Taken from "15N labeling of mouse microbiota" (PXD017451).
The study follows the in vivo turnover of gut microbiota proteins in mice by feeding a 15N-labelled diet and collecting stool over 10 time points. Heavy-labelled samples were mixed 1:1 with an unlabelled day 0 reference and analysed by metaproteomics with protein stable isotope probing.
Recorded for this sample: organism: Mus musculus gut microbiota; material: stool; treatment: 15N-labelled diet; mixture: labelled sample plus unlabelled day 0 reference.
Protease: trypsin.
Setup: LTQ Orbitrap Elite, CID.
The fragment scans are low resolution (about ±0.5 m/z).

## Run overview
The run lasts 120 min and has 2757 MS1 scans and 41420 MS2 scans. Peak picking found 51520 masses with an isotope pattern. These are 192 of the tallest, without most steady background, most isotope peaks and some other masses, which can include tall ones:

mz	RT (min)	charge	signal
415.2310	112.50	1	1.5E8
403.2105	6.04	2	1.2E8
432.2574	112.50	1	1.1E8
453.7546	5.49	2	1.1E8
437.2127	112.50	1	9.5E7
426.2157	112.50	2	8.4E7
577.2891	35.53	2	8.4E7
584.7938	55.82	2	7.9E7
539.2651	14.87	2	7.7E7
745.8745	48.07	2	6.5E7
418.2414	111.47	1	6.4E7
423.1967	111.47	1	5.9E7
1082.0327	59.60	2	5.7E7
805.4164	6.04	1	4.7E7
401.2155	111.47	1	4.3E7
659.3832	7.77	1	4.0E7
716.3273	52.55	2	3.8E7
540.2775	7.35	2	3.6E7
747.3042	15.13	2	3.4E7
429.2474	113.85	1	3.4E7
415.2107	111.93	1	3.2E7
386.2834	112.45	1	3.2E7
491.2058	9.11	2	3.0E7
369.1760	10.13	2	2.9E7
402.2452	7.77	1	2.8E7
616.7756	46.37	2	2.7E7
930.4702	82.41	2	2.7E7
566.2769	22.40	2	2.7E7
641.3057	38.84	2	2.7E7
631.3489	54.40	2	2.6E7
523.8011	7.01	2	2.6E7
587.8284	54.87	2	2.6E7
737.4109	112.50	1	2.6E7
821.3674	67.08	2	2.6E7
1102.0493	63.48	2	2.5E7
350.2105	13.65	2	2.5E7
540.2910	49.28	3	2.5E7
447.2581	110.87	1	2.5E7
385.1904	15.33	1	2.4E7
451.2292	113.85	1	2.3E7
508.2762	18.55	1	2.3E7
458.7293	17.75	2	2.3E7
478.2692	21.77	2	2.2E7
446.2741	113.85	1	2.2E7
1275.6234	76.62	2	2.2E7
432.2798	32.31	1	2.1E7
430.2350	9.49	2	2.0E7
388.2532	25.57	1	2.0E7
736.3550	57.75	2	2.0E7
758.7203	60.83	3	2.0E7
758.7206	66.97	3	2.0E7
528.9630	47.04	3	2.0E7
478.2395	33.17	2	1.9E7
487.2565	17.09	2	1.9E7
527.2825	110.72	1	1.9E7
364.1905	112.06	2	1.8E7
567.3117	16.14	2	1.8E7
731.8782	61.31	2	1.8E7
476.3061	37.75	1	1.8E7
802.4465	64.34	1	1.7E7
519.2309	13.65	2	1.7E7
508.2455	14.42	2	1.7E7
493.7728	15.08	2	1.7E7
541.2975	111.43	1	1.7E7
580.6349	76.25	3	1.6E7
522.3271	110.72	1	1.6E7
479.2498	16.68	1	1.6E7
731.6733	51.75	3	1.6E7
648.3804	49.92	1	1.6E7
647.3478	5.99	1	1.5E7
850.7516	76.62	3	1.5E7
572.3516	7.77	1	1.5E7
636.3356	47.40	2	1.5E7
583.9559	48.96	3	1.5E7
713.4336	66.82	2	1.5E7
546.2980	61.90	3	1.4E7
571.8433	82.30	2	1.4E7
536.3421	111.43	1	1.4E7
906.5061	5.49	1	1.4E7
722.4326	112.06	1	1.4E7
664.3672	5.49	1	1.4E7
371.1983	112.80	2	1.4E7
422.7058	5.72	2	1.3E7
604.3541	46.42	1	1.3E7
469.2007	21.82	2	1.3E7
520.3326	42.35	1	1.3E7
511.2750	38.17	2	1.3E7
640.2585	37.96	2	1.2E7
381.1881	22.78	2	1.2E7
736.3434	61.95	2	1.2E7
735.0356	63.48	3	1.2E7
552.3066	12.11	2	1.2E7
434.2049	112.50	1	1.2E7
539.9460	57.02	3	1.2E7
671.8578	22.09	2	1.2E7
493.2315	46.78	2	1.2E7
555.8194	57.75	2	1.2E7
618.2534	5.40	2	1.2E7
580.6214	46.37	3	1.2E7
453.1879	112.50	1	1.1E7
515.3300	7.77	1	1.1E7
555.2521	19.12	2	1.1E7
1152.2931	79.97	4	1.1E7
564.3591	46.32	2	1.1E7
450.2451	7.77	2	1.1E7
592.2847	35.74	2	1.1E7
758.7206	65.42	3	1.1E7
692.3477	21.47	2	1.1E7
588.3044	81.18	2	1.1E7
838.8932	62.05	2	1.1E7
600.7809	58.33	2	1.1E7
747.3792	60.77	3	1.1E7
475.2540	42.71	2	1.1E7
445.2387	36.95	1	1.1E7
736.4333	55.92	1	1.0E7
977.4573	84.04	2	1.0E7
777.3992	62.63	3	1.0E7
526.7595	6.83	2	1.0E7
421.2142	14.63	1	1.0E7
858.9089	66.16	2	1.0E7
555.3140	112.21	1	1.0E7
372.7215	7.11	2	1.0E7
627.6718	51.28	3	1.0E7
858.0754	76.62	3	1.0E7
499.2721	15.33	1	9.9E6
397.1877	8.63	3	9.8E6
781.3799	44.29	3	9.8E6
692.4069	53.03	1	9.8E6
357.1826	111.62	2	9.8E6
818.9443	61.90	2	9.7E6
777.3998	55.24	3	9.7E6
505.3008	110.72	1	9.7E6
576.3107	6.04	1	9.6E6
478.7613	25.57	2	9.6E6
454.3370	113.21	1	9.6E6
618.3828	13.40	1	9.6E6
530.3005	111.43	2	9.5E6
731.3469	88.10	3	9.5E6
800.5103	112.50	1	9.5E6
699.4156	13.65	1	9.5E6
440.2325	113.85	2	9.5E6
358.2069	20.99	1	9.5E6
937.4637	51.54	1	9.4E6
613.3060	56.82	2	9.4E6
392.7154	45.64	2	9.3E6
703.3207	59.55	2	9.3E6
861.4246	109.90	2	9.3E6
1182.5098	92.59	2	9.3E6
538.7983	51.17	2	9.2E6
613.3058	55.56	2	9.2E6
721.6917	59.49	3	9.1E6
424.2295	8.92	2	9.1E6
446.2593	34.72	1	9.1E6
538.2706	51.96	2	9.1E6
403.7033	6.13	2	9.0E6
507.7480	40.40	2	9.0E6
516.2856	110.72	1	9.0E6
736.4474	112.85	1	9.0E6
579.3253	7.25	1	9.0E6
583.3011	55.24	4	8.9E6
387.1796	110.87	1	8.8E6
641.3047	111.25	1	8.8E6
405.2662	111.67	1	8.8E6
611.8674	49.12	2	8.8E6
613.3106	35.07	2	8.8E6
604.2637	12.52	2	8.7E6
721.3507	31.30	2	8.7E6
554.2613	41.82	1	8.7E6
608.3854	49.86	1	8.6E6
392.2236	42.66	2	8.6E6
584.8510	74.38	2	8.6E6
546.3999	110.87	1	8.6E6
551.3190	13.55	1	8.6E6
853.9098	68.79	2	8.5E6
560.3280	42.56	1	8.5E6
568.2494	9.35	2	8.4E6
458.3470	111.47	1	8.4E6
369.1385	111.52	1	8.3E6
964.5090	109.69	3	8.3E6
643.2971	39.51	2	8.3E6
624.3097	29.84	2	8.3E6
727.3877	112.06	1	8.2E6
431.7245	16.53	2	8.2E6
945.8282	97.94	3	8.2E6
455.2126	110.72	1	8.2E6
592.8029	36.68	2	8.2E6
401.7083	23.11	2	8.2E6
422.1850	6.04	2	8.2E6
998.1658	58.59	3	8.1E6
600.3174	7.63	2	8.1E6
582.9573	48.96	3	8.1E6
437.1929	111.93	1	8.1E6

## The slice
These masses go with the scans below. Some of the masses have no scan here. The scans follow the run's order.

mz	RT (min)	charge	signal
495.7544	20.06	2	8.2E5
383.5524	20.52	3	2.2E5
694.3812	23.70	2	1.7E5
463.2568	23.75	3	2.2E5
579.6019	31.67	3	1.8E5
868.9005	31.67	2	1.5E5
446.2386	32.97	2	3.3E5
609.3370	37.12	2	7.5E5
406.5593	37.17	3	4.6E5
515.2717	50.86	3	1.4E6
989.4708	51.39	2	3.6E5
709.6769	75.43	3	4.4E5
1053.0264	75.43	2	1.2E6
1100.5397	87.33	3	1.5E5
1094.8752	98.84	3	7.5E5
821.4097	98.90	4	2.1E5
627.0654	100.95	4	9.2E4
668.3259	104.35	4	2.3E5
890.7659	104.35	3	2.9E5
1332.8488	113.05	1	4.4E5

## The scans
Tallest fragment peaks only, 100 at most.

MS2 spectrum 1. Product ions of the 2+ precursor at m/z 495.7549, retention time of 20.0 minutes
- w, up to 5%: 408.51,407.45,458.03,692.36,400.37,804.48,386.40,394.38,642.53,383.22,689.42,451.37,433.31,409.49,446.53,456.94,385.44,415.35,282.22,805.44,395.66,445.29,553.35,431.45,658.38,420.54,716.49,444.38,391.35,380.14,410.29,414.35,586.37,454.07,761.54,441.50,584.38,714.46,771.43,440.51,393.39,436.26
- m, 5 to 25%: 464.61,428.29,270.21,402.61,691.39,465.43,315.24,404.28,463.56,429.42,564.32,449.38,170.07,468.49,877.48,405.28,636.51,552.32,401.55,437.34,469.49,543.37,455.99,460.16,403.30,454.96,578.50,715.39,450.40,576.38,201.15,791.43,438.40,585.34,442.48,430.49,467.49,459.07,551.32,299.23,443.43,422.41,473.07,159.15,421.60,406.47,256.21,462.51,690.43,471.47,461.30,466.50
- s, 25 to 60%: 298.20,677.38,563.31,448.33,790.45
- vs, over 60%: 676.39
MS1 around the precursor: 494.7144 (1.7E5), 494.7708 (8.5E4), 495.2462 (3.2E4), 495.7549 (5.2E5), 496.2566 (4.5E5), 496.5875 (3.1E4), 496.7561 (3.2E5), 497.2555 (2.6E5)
Labelled peaks: b2-NH3 (298.20) | b2 (315.24) | a3 (400.37) | b3 (428.29) | y4 (448.33) | y4 iso1 (449.38) | b4 (543.37) | y5 (563.31) | y5 iso1 (564.32) | y6-H2O (658.38) | y6 (676.39) | y6 iso1 (677.38) | y7 (804.48)
Suggested sequence: WKIDGSER
Posterior probability: 0.90

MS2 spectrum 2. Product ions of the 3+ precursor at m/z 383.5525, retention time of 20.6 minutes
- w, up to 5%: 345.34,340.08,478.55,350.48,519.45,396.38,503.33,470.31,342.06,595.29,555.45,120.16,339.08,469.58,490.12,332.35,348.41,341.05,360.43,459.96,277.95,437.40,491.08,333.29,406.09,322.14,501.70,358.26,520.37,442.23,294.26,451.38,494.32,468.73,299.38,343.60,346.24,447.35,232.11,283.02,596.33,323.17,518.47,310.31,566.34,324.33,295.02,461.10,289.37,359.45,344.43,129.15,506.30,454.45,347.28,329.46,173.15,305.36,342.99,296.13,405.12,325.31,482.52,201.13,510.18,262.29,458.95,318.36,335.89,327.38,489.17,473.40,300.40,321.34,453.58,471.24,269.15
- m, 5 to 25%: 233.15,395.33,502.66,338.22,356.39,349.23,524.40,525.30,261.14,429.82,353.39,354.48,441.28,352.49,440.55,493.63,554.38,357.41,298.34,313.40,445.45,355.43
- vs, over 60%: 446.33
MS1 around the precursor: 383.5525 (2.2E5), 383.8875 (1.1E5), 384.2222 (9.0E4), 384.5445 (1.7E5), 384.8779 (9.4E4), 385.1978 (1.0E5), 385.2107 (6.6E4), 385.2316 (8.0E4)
Labelled peaks: y3 (395.33) | y8++ (446.33) | y9-NH3++ (502.66) | b5 (554.38) | y5 (595.29)
Suggested sequence: KQAIIAEYGR
Posterior probability: 0.75

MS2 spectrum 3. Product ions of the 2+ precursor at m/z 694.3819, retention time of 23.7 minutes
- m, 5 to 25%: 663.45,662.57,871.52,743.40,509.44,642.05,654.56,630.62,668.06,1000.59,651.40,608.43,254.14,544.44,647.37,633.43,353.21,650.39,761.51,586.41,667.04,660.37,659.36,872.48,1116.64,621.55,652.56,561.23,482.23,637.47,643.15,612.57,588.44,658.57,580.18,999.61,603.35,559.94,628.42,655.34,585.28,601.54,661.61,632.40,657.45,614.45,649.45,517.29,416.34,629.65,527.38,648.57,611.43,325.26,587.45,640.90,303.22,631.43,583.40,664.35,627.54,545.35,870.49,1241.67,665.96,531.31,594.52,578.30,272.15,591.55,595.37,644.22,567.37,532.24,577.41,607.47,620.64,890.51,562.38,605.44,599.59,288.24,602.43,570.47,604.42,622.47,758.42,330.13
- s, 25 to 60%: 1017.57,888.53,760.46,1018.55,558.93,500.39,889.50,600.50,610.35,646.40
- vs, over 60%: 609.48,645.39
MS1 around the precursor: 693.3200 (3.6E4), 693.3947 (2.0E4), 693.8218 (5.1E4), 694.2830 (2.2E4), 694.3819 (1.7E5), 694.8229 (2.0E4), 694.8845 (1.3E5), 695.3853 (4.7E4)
Labelled peaks: b3-H2O (254.14) | b3 (272.15) | y2 (303.22) | b4-H2O (353.21) | y3 (416.34) | b5-H2O (482.23) | b5 (500.39) | y8++ (509.44) | y4-NH3 (527.38) | y4 (544.44) | y9++ (558.93) | y10++ (609.48) | b6 or y5-NH3 (628.42) | y5 (645.39) | y5 iso1 (646.40) | y11++ (665.96) | b7 (743.40) | y6 (760.46) | y6 iso1 (761.51) | y7-H2O (870.49) | y7-NH3 (871.52) | y7-NH3 iso1 (872.48) | y7 (888.53) | y7 iso1 (889.50) | y8 (1017.57) | y8 iso1 (1018.55) | y9 (1116.64) | b11 (1241.67)
Suggested sequence: GLTVEQDTQLRK
Posterior probability: 0.99

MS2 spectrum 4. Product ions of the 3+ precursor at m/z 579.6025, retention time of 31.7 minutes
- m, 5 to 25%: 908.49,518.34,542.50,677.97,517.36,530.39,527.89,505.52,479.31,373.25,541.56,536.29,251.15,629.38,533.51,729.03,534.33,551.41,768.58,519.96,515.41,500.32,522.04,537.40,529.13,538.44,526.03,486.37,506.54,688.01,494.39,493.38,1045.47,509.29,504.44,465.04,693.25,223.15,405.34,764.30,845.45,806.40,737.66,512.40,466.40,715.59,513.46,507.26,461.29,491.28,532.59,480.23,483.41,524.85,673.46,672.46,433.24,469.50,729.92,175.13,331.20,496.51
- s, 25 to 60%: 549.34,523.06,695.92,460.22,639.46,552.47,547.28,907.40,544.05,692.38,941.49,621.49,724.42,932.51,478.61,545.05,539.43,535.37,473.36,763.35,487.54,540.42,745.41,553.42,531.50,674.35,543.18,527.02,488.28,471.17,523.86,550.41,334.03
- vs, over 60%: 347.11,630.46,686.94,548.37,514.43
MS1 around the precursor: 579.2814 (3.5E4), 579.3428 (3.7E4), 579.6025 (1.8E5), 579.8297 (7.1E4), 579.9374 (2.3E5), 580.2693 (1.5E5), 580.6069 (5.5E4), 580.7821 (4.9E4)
Labelled peaks: y1 (175.13) | b4++ (251.15) | y3 (347.11) | y4 (460.22) | y4 iso1 (461.29) | b8++ (487.54) | b9++ (523.06) | b11++ (639.46) | y6-H2O (674.35) | y6 (692.38) | y6 iso1 (693.25) | b12++ (695.92) | b13++ (724.42) | y7 (763.35) | y7 iso1 (764.30) | b7 (845.45) | b9 (1045.47)
Suggested sequence: YVTHDQTEAMTLGDR
Posterior probability: 0.99

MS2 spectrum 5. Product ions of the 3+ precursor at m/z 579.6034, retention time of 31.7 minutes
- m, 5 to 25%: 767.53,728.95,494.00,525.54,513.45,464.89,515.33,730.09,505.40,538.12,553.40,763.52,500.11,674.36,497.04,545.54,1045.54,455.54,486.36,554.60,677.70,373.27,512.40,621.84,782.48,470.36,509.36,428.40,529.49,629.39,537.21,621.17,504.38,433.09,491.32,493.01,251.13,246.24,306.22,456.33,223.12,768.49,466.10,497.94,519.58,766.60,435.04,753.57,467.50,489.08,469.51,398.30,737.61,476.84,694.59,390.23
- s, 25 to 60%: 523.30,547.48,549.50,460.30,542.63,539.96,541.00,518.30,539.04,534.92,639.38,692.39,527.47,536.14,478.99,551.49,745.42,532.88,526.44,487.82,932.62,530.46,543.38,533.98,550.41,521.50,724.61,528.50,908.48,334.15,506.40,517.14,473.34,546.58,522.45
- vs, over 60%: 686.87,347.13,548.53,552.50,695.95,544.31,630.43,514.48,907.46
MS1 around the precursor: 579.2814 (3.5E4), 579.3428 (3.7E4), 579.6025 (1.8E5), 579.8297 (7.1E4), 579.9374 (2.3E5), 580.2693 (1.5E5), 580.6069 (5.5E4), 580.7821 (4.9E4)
Same precursor as scan 4 and at about the same time. Recurring here: that scan's b9++, b11++, b12++, b13++, y3, y4, y6 and y7.
Labelled peaks: y3 (347.13) | y4 (460.30) | b8++ (487.82) | b9++ (523.30) | b11++ (639.38) | y6 (692.39) | b12++ (695.95) | b13++ (724.61) | y7 (763.52) | b9 (1045.54)
Suggested sequence: YVTHDQTEAMTLGDR
Posterior probability: 0.99

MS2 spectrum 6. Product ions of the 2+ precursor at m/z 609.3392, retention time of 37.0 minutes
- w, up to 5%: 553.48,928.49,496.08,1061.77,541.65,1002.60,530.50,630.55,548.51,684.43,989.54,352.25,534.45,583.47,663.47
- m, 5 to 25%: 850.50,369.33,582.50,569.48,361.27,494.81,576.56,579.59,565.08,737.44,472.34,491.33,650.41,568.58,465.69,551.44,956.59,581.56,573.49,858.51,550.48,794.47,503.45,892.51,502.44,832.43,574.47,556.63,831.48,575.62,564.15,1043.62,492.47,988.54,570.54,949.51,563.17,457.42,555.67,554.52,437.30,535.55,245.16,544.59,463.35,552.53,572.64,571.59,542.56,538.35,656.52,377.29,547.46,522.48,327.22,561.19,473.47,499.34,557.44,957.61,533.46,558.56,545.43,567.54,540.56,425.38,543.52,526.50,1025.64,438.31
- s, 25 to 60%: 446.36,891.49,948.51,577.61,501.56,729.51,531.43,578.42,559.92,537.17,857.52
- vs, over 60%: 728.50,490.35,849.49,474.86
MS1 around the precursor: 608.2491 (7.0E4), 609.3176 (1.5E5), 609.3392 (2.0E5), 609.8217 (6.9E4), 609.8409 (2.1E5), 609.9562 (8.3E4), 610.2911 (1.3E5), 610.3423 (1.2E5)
Labelled peaks: y2-NH3 (245.16) | b3-NH3 (352.25) | y3 (361.27) | b3 (369.33) | y4-H2O (472.34) | y4-H2O iso1 (473.47) | y4 (490.35) | y4 iso1 (491.33) | y8++ (503.45) | y9++ (559.92) | b6 (728.50) | b6 iso1 (729.51) | y7-H2O (831.48) | y7-NH3 (832.43) | y7 (849.49) | y7 iso1 (850.50) | b7 (857.52) | b7 iso1 (858.51) | b8 (956.59) | b8 iso1 (957.61) | y8-NH3 (988.54) | y8-NH3 iso1 (989.54) | b9-H2O (1025.64) | b9 (1043.62)
Suggested sequence: VLRPFDEVSR
Posterior probability: 0.98

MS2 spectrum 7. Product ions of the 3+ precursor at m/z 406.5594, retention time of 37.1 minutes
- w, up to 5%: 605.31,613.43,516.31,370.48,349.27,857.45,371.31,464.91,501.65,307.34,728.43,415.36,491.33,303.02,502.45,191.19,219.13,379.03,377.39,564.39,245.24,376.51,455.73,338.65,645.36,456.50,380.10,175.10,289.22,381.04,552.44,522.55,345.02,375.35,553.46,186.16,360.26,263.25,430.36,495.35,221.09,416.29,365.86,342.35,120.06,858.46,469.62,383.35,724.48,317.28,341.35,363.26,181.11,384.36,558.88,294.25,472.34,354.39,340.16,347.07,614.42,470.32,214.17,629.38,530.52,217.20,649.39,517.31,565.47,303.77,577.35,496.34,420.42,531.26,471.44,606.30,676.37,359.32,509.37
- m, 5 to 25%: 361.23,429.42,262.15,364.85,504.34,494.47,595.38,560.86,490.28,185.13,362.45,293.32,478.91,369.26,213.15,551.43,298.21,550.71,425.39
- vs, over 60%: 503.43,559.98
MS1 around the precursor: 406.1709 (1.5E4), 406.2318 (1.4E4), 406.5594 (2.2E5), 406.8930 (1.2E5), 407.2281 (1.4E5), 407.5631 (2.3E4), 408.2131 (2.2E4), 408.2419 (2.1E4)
Same neutral mass as scan 6, in a different charge state and at about the same time. Recurring here: scan 6's b3, b6, b7, y3, y4, y8++ and y9++.
Labelled peaks: y1 (175.10) | a2 or b3++ (185.13) | b2 (213.15) | y2 (262.15) | b5++ (307.34) | y3 (361.23) | b6++ (364.85) | b3 (369.26) | y7++ (425.39) | b7++ (429.42) | b8++ (478.91) | y4 (490.28) | y4 iso1 (491.33) | y8-H2O++ (494.47) | y8++ (503.43) | y9++ (559.98) | b5-H2O (595.38) | y5 (605.31) | y5 iso1 (606.30) | b5 (613.43) | b5 iso1 (614.42) | b6 (728.43) | b7 (857.45) | b7 iso1 (858.46)
Suggested sequence: VLRPFDEVSR
Posterior probability: 0.99

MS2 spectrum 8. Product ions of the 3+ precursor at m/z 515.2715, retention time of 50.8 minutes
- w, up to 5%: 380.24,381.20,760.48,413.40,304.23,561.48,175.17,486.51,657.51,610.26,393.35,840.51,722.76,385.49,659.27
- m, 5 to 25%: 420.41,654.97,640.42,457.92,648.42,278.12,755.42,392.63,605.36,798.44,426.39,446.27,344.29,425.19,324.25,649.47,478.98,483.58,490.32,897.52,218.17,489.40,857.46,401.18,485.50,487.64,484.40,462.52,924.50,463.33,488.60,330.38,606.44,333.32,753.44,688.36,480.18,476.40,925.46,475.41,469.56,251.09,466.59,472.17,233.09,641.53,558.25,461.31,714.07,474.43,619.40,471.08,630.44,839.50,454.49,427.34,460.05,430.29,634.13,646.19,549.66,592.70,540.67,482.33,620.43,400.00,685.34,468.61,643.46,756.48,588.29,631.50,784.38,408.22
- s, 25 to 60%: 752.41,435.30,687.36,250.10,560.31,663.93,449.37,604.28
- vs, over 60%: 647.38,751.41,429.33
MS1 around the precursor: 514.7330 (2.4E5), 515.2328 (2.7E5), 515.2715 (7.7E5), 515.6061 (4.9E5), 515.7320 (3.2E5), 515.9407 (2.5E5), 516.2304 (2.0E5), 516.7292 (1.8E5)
Labelled peaks: y2 (233.09) | b6++ (344.29) | b8++ (449.37) | y5-H2O (558.25) | y6 (647.38) | y6 iso1 (648.42) | b6 (687.36) | b6 iso1 (688.36) | y7 (760.48) | b7 (784.38) | y8 (857.46) | b8 (897.52)
Suggested sequence: NRVLGFPLAEDVVD
Posterior probability: 0.90

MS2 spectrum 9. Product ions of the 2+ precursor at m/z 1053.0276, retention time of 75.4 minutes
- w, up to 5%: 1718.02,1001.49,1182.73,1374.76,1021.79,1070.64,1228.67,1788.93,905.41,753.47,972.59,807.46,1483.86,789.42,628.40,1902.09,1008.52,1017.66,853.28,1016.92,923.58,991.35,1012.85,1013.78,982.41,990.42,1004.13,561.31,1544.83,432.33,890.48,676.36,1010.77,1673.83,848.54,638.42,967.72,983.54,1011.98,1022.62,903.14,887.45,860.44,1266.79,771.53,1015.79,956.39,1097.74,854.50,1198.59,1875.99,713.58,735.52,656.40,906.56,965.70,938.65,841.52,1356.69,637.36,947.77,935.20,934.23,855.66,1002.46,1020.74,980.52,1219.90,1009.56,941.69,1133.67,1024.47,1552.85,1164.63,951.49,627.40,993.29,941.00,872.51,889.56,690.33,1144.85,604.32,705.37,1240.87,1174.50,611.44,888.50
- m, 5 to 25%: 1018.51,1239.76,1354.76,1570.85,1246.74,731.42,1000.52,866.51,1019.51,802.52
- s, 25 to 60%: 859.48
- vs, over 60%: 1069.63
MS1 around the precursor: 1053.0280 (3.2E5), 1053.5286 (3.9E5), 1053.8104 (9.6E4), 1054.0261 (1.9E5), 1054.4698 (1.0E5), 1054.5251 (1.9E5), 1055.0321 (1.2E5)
Labelled peaks: y5 (561.31) | y7 (731.42) | y8 (802.52) | y9 (859.48) | y9 iso1 (860.44) | b8 (866.51) | b9-H2O (905.41) | b9-H2O iso1 (906.56) | b9 (923.58) | y10 (972.59) | a10 (1008.52) | b10-H2O (1018.51) | y11 (1069.63) | y11 iso1 (1070.64) | y12 (1182.73) | b12-H2O (1228.67) | y13 (1239.76) | y13 iso1 (1240.87) | b12 (1246.74) | y14 (1354.76) | b14 (1374.76) | y15 (1483.86) | b16 (1544.83) | y16 (1570.85) | y17 (1718.02) | b19 (1902.09)
Suggested sequence: TQSAFSEDGLPIGAGLEDLGK
Posterior probability: 0.99

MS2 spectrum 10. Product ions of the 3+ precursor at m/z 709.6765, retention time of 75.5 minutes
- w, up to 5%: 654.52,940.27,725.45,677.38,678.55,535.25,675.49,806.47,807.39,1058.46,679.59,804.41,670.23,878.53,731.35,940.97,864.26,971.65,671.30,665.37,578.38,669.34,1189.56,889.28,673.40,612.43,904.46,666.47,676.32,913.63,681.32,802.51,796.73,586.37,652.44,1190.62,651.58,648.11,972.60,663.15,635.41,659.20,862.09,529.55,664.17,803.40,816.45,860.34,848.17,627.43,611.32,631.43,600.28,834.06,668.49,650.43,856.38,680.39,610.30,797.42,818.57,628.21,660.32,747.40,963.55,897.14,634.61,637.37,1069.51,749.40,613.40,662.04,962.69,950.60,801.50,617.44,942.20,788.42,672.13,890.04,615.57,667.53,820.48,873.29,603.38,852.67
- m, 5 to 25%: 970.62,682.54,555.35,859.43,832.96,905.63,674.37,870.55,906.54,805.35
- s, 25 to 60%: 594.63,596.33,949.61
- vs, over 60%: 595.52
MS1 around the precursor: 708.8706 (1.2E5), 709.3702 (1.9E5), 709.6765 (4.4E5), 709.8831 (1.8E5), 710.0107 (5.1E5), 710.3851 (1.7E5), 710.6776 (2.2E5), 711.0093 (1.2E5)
Against scan 9, the neutral mass is about 21.97 Da heavier. Recurring here: scan 9's y7, y8, y9 and y11.
Labelled peaks: y6 (674.37) | y7 (731.35) | y8 (802.51) | y9 (859.43) | y9 iso1 (860.34) | y19++ (949.61) | b10 (1058.46) | y11 (1069.51)
Suggested sequence: TQSAFSEDGLPIGAGLEDLGK and a sodium ion in place of a proton (+21.982 Da), position not fixed by the fragments
Posterior probability: 0.90

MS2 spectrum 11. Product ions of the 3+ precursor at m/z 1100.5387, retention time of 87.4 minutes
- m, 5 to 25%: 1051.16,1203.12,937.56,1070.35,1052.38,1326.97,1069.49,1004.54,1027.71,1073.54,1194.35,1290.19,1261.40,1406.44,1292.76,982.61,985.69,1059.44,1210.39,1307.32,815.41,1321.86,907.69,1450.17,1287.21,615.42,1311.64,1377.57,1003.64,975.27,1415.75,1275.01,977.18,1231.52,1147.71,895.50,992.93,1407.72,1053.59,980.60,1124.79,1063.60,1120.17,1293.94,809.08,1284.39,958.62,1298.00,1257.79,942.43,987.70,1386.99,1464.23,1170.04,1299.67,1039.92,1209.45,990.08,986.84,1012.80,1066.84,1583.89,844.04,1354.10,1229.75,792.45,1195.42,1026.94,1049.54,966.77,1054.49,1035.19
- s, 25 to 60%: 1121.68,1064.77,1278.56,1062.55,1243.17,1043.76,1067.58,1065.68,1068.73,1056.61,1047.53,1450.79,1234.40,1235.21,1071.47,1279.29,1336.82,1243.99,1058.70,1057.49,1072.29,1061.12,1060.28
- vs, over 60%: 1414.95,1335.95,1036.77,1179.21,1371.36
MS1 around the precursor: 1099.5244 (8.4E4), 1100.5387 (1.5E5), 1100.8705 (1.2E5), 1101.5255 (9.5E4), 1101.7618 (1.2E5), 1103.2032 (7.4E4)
Labelled peaks: y6 (815.41) | b10 (942.43) | y18++ (992.93) | y19++ (1036.77) | y30+++ or y8 (1043.76) | y21++ (1121.68) | y22++ (1179.21) | y10 (1257.79) | y24++ (1278.56) | y11-NH3 or b27++ (1311.64) | y25++ (1335.95) | y26++ (1371.36) | y27++ (1414.95) | y28++ (1450.17)
Suggested sequence: GLTQASANAQDGISAVQTAEGALTEVHDM(+15.99)LQR isolated at M+1
Posterior probability: 0.90

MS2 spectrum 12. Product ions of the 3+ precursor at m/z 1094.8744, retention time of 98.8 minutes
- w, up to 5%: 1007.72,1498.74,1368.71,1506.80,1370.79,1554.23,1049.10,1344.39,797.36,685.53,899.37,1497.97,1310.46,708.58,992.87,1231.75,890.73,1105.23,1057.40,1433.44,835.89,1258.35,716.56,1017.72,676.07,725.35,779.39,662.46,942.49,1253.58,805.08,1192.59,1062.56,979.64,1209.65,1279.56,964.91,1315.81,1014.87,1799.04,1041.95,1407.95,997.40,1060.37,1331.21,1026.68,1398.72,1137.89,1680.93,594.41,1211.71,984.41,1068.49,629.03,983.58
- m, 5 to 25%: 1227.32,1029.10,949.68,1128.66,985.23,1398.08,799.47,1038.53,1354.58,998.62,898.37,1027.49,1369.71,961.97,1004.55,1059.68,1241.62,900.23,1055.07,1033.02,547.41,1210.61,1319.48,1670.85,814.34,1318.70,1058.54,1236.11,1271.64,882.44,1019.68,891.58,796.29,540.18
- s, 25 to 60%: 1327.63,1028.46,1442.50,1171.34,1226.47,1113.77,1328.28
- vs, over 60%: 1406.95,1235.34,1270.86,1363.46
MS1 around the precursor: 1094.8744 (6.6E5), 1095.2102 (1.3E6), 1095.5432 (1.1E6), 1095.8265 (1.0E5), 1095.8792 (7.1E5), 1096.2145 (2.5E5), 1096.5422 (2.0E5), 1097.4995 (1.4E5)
Labelled peaks: y4 (547.41) | y5 (662.46) | b8-H2O (725.35) | y6 (799.47) | b9 (814.34) | y7 (898.37) | y7 iso1 (899.37) | b10 (942.49) | y17++ (949.68) | y28+++ (961.97) | y18++ (985.23) | y29-H2O+++ (998.62) | y29+++ (1004.55) | y8 (1027.49) | y19++ (1028.46) | y30+++ (1038.53) | b11 (1057.40) | y21++ (1113.77) | y9 or b24++ (1128.66) | y22++ (1171.34) | b13-H2O (1209.65) | b13-NH3 (1210.61) | b13-NH3 iso1 (1211.71) | y23++ (1235.34) | y10 (1241.62) | y24++ (1270.86) | y25++ (1327.63) | y26-H2O++ or y26-NH3++ (1354.58) | y26++ (1363.46) | y12 (1369.71) | y12 iso1 (1370.79) | y27-H2O++ or y27-NH3++ (1398.08) | y27++ (1406.95) | y28++ (1442.50) | y13 (1498.74) | y15 (1670.85)
Suggested sequence: GLTQASANAQDGISAVQTAEGALTEVHDMLQR
Posterior probability: 0.99

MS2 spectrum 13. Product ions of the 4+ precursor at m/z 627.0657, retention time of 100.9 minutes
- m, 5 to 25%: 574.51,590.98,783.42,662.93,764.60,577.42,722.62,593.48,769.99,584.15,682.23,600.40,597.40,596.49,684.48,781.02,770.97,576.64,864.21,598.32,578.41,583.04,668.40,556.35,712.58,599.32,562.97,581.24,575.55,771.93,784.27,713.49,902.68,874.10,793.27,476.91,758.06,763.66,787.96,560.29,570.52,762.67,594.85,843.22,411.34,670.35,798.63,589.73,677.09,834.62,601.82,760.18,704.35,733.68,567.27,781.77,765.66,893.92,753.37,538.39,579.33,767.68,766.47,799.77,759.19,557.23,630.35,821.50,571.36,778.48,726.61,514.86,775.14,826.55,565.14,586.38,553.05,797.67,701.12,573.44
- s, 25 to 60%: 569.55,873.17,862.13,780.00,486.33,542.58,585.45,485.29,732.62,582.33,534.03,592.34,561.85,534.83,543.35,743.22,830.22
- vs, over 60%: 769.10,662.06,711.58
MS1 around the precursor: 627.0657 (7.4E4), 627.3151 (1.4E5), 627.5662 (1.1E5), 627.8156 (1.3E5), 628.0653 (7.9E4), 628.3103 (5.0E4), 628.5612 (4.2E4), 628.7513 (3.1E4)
Labelled peaks: y4 (486.33) | y5 (585.45) | y5 iso1 (586.38) | y11++ (662.06) | b6 (670.35) | y6 (684.48) | y12++ (711.58) | y13++ (769.10) | b7 (783.42) | b7 iso1 (784.27) | y7 (821.50) | y14++ (862.13)
Suggested sequence: QSFVGEIWDVSLWDHVVPLEK with a sodium ion in place of a proton (+21.982 Da); the site is not settled
Posterior probability: 0.90

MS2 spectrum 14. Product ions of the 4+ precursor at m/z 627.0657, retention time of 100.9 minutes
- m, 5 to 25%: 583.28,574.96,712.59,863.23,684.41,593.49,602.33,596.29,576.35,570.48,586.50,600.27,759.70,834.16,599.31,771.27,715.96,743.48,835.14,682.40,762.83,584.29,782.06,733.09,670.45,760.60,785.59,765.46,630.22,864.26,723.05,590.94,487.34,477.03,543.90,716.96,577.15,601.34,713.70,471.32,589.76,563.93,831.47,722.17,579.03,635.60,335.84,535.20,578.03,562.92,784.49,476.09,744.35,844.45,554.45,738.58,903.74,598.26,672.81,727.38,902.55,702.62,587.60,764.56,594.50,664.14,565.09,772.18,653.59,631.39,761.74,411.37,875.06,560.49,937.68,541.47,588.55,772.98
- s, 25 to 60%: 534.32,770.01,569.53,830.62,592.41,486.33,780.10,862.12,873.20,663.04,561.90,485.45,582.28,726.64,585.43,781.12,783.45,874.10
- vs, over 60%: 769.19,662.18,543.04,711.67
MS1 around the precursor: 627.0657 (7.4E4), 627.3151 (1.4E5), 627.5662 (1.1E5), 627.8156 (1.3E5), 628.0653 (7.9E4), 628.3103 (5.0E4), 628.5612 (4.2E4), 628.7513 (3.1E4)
Same precursor as scan 13 and at about the same time. The peaks in common include scan 13's b7, y4, y5, y6, y11++, y12++, y13++ and y14++.
Labelled peaks: y4 (486.33) | y4 iso1 (487.34) | y9++ (561.90) | y5 (585.43) | b10++ (592.41) | y11++ (662.18) | b6 (670.45) | y6 (684.41) | y12++ (711.67) | y13++ (769.19) | b7 (783.45) | b7 iso1 (784.49) | b13++ (785.59) | y14++ (862.12)
Suggested sequence: QSFVGEIWDVSLWDHVVPLEK with a sodium ion in place of a proton (+21.982 Da); the site is not settled
Posterior probability: 0.90

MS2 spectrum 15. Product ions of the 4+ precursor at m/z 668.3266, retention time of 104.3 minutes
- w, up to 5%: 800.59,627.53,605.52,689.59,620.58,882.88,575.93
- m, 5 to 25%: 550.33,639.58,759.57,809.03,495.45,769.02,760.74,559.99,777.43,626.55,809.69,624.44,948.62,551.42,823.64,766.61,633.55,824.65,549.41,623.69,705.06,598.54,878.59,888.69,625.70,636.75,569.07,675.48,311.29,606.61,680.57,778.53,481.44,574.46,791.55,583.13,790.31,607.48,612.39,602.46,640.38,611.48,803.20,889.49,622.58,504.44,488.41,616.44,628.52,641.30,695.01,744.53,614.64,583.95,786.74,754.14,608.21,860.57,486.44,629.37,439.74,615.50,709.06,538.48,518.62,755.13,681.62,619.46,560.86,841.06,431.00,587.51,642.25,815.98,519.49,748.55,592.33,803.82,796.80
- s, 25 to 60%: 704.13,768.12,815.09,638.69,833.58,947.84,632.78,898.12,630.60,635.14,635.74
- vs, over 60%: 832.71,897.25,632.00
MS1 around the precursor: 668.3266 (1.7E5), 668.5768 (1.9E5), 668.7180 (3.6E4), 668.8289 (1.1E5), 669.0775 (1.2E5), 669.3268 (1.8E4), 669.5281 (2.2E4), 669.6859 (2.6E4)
Labelled peaks: b6-H2O (612.39) | y15+++ (632.00) | y5 (675.48) | y11++ (704.13) | y12++ (768.12) | b7 (777.43) | b7 iso1 (778.53) | y6 (790.31) | y20+++ (815.09) | y13++ (832.71) | b8 (878.59) | y14++ (897.25) | y15++ (947.84)
Suggested sequence: DLKN(+0.98)GTFTEEQIQEFVDHFIMK
Posterior probability: 0.85

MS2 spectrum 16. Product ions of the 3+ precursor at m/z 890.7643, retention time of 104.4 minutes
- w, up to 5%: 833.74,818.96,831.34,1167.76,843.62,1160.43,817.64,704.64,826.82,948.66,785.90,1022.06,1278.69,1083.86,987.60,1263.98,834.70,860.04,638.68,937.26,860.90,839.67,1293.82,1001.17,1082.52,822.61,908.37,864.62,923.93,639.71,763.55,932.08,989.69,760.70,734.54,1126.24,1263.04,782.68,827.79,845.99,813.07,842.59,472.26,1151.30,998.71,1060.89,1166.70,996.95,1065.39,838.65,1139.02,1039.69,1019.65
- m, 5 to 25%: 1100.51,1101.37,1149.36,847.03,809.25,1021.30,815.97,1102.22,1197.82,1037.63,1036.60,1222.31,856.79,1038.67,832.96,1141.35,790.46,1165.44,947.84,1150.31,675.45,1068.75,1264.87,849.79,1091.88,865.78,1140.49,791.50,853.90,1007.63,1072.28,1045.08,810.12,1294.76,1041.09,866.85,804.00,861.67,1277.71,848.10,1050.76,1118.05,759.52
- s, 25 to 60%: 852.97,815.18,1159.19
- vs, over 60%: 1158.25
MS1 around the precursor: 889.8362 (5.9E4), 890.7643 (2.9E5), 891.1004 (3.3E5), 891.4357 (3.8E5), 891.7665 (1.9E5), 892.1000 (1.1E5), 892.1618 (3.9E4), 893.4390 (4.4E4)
Same neutral mass as scan 15, in a different charge state and at about the same time. A modification may sit on another residue here, which would move the fragments between the two sites. Shared peaks include scan 15's y5, y6, y13++ and y20+++.
Labelled peaks: y5 (675.45) | y6 (790.46) | y20+++ (815.18) | y13++ (832.96) | y16++ (1021.30) | y8 (1036.60) | y18++ (1100.51) | y10 (1294.76)
Suggested sequence: DLKNGTFTEEQIQ(+0.98)EFVDHFIMK
Posterior probability: 0.50
Alternative assignments: DLKN(+0.98)GTFTEEQIQEFVDHFIMK (confidence 0.20); DLKNGTFTEEQ(+0.98)IQEFVDHFIMK (confidence 0.20)
Too few site-determining ions to place the modification firmly.

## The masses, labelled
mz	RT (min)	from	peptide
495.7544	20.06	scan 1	WKIDGSER
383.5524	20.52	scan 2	KQAIIAEYGR (uncertain)
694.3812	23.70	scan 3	GLTVEQDTQLRK
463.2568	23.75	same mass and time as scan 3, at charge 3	GLTVEQDTQLRK
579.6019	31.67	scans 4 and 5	YVTHDQTEAMTLGDR
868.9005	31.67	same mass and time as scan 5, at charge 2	YVTHDQTEAMTLGDR
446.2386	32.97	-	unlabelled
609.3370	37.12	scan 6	VLRPFDEVSR
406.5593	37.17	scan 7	VLRPFDEVSR
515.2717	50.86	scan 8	NRVLGFPLAEDVVD
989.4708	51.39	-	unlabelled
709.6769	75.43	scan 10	TQSAFSEDGLPIGAGLEDLGK plus a sodium ion in place of a proton (+21.982 Da), site not determined
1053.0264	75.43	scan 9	TQSAFSEDGLPIGAGLEDLGK
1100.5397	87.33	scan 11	GLTQASANAQDGISAVQTAEGALTEVHDM(+15.99)LQR isolated at M+1
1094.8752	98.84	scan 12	GLTQASANAQDGISAVQTAEGALTEVHDMLQR
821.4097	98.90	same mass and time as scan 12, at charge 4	GLTQASANAQDGISAVQTAEGALTEVHDMLQR
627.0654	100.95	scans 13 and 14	QSFVGEIWDVSLWDHVVPLEK with a sodium ion in place of a proton (+21.982 Da) (unlocalised)
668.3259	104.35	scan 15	DLKN(+0.98)GTFTEEQIQEFVDHFIMK
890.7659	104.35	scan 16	DLKNGTFTEEQIQ(+0.98)EFVDHFIMK (site uncertain)
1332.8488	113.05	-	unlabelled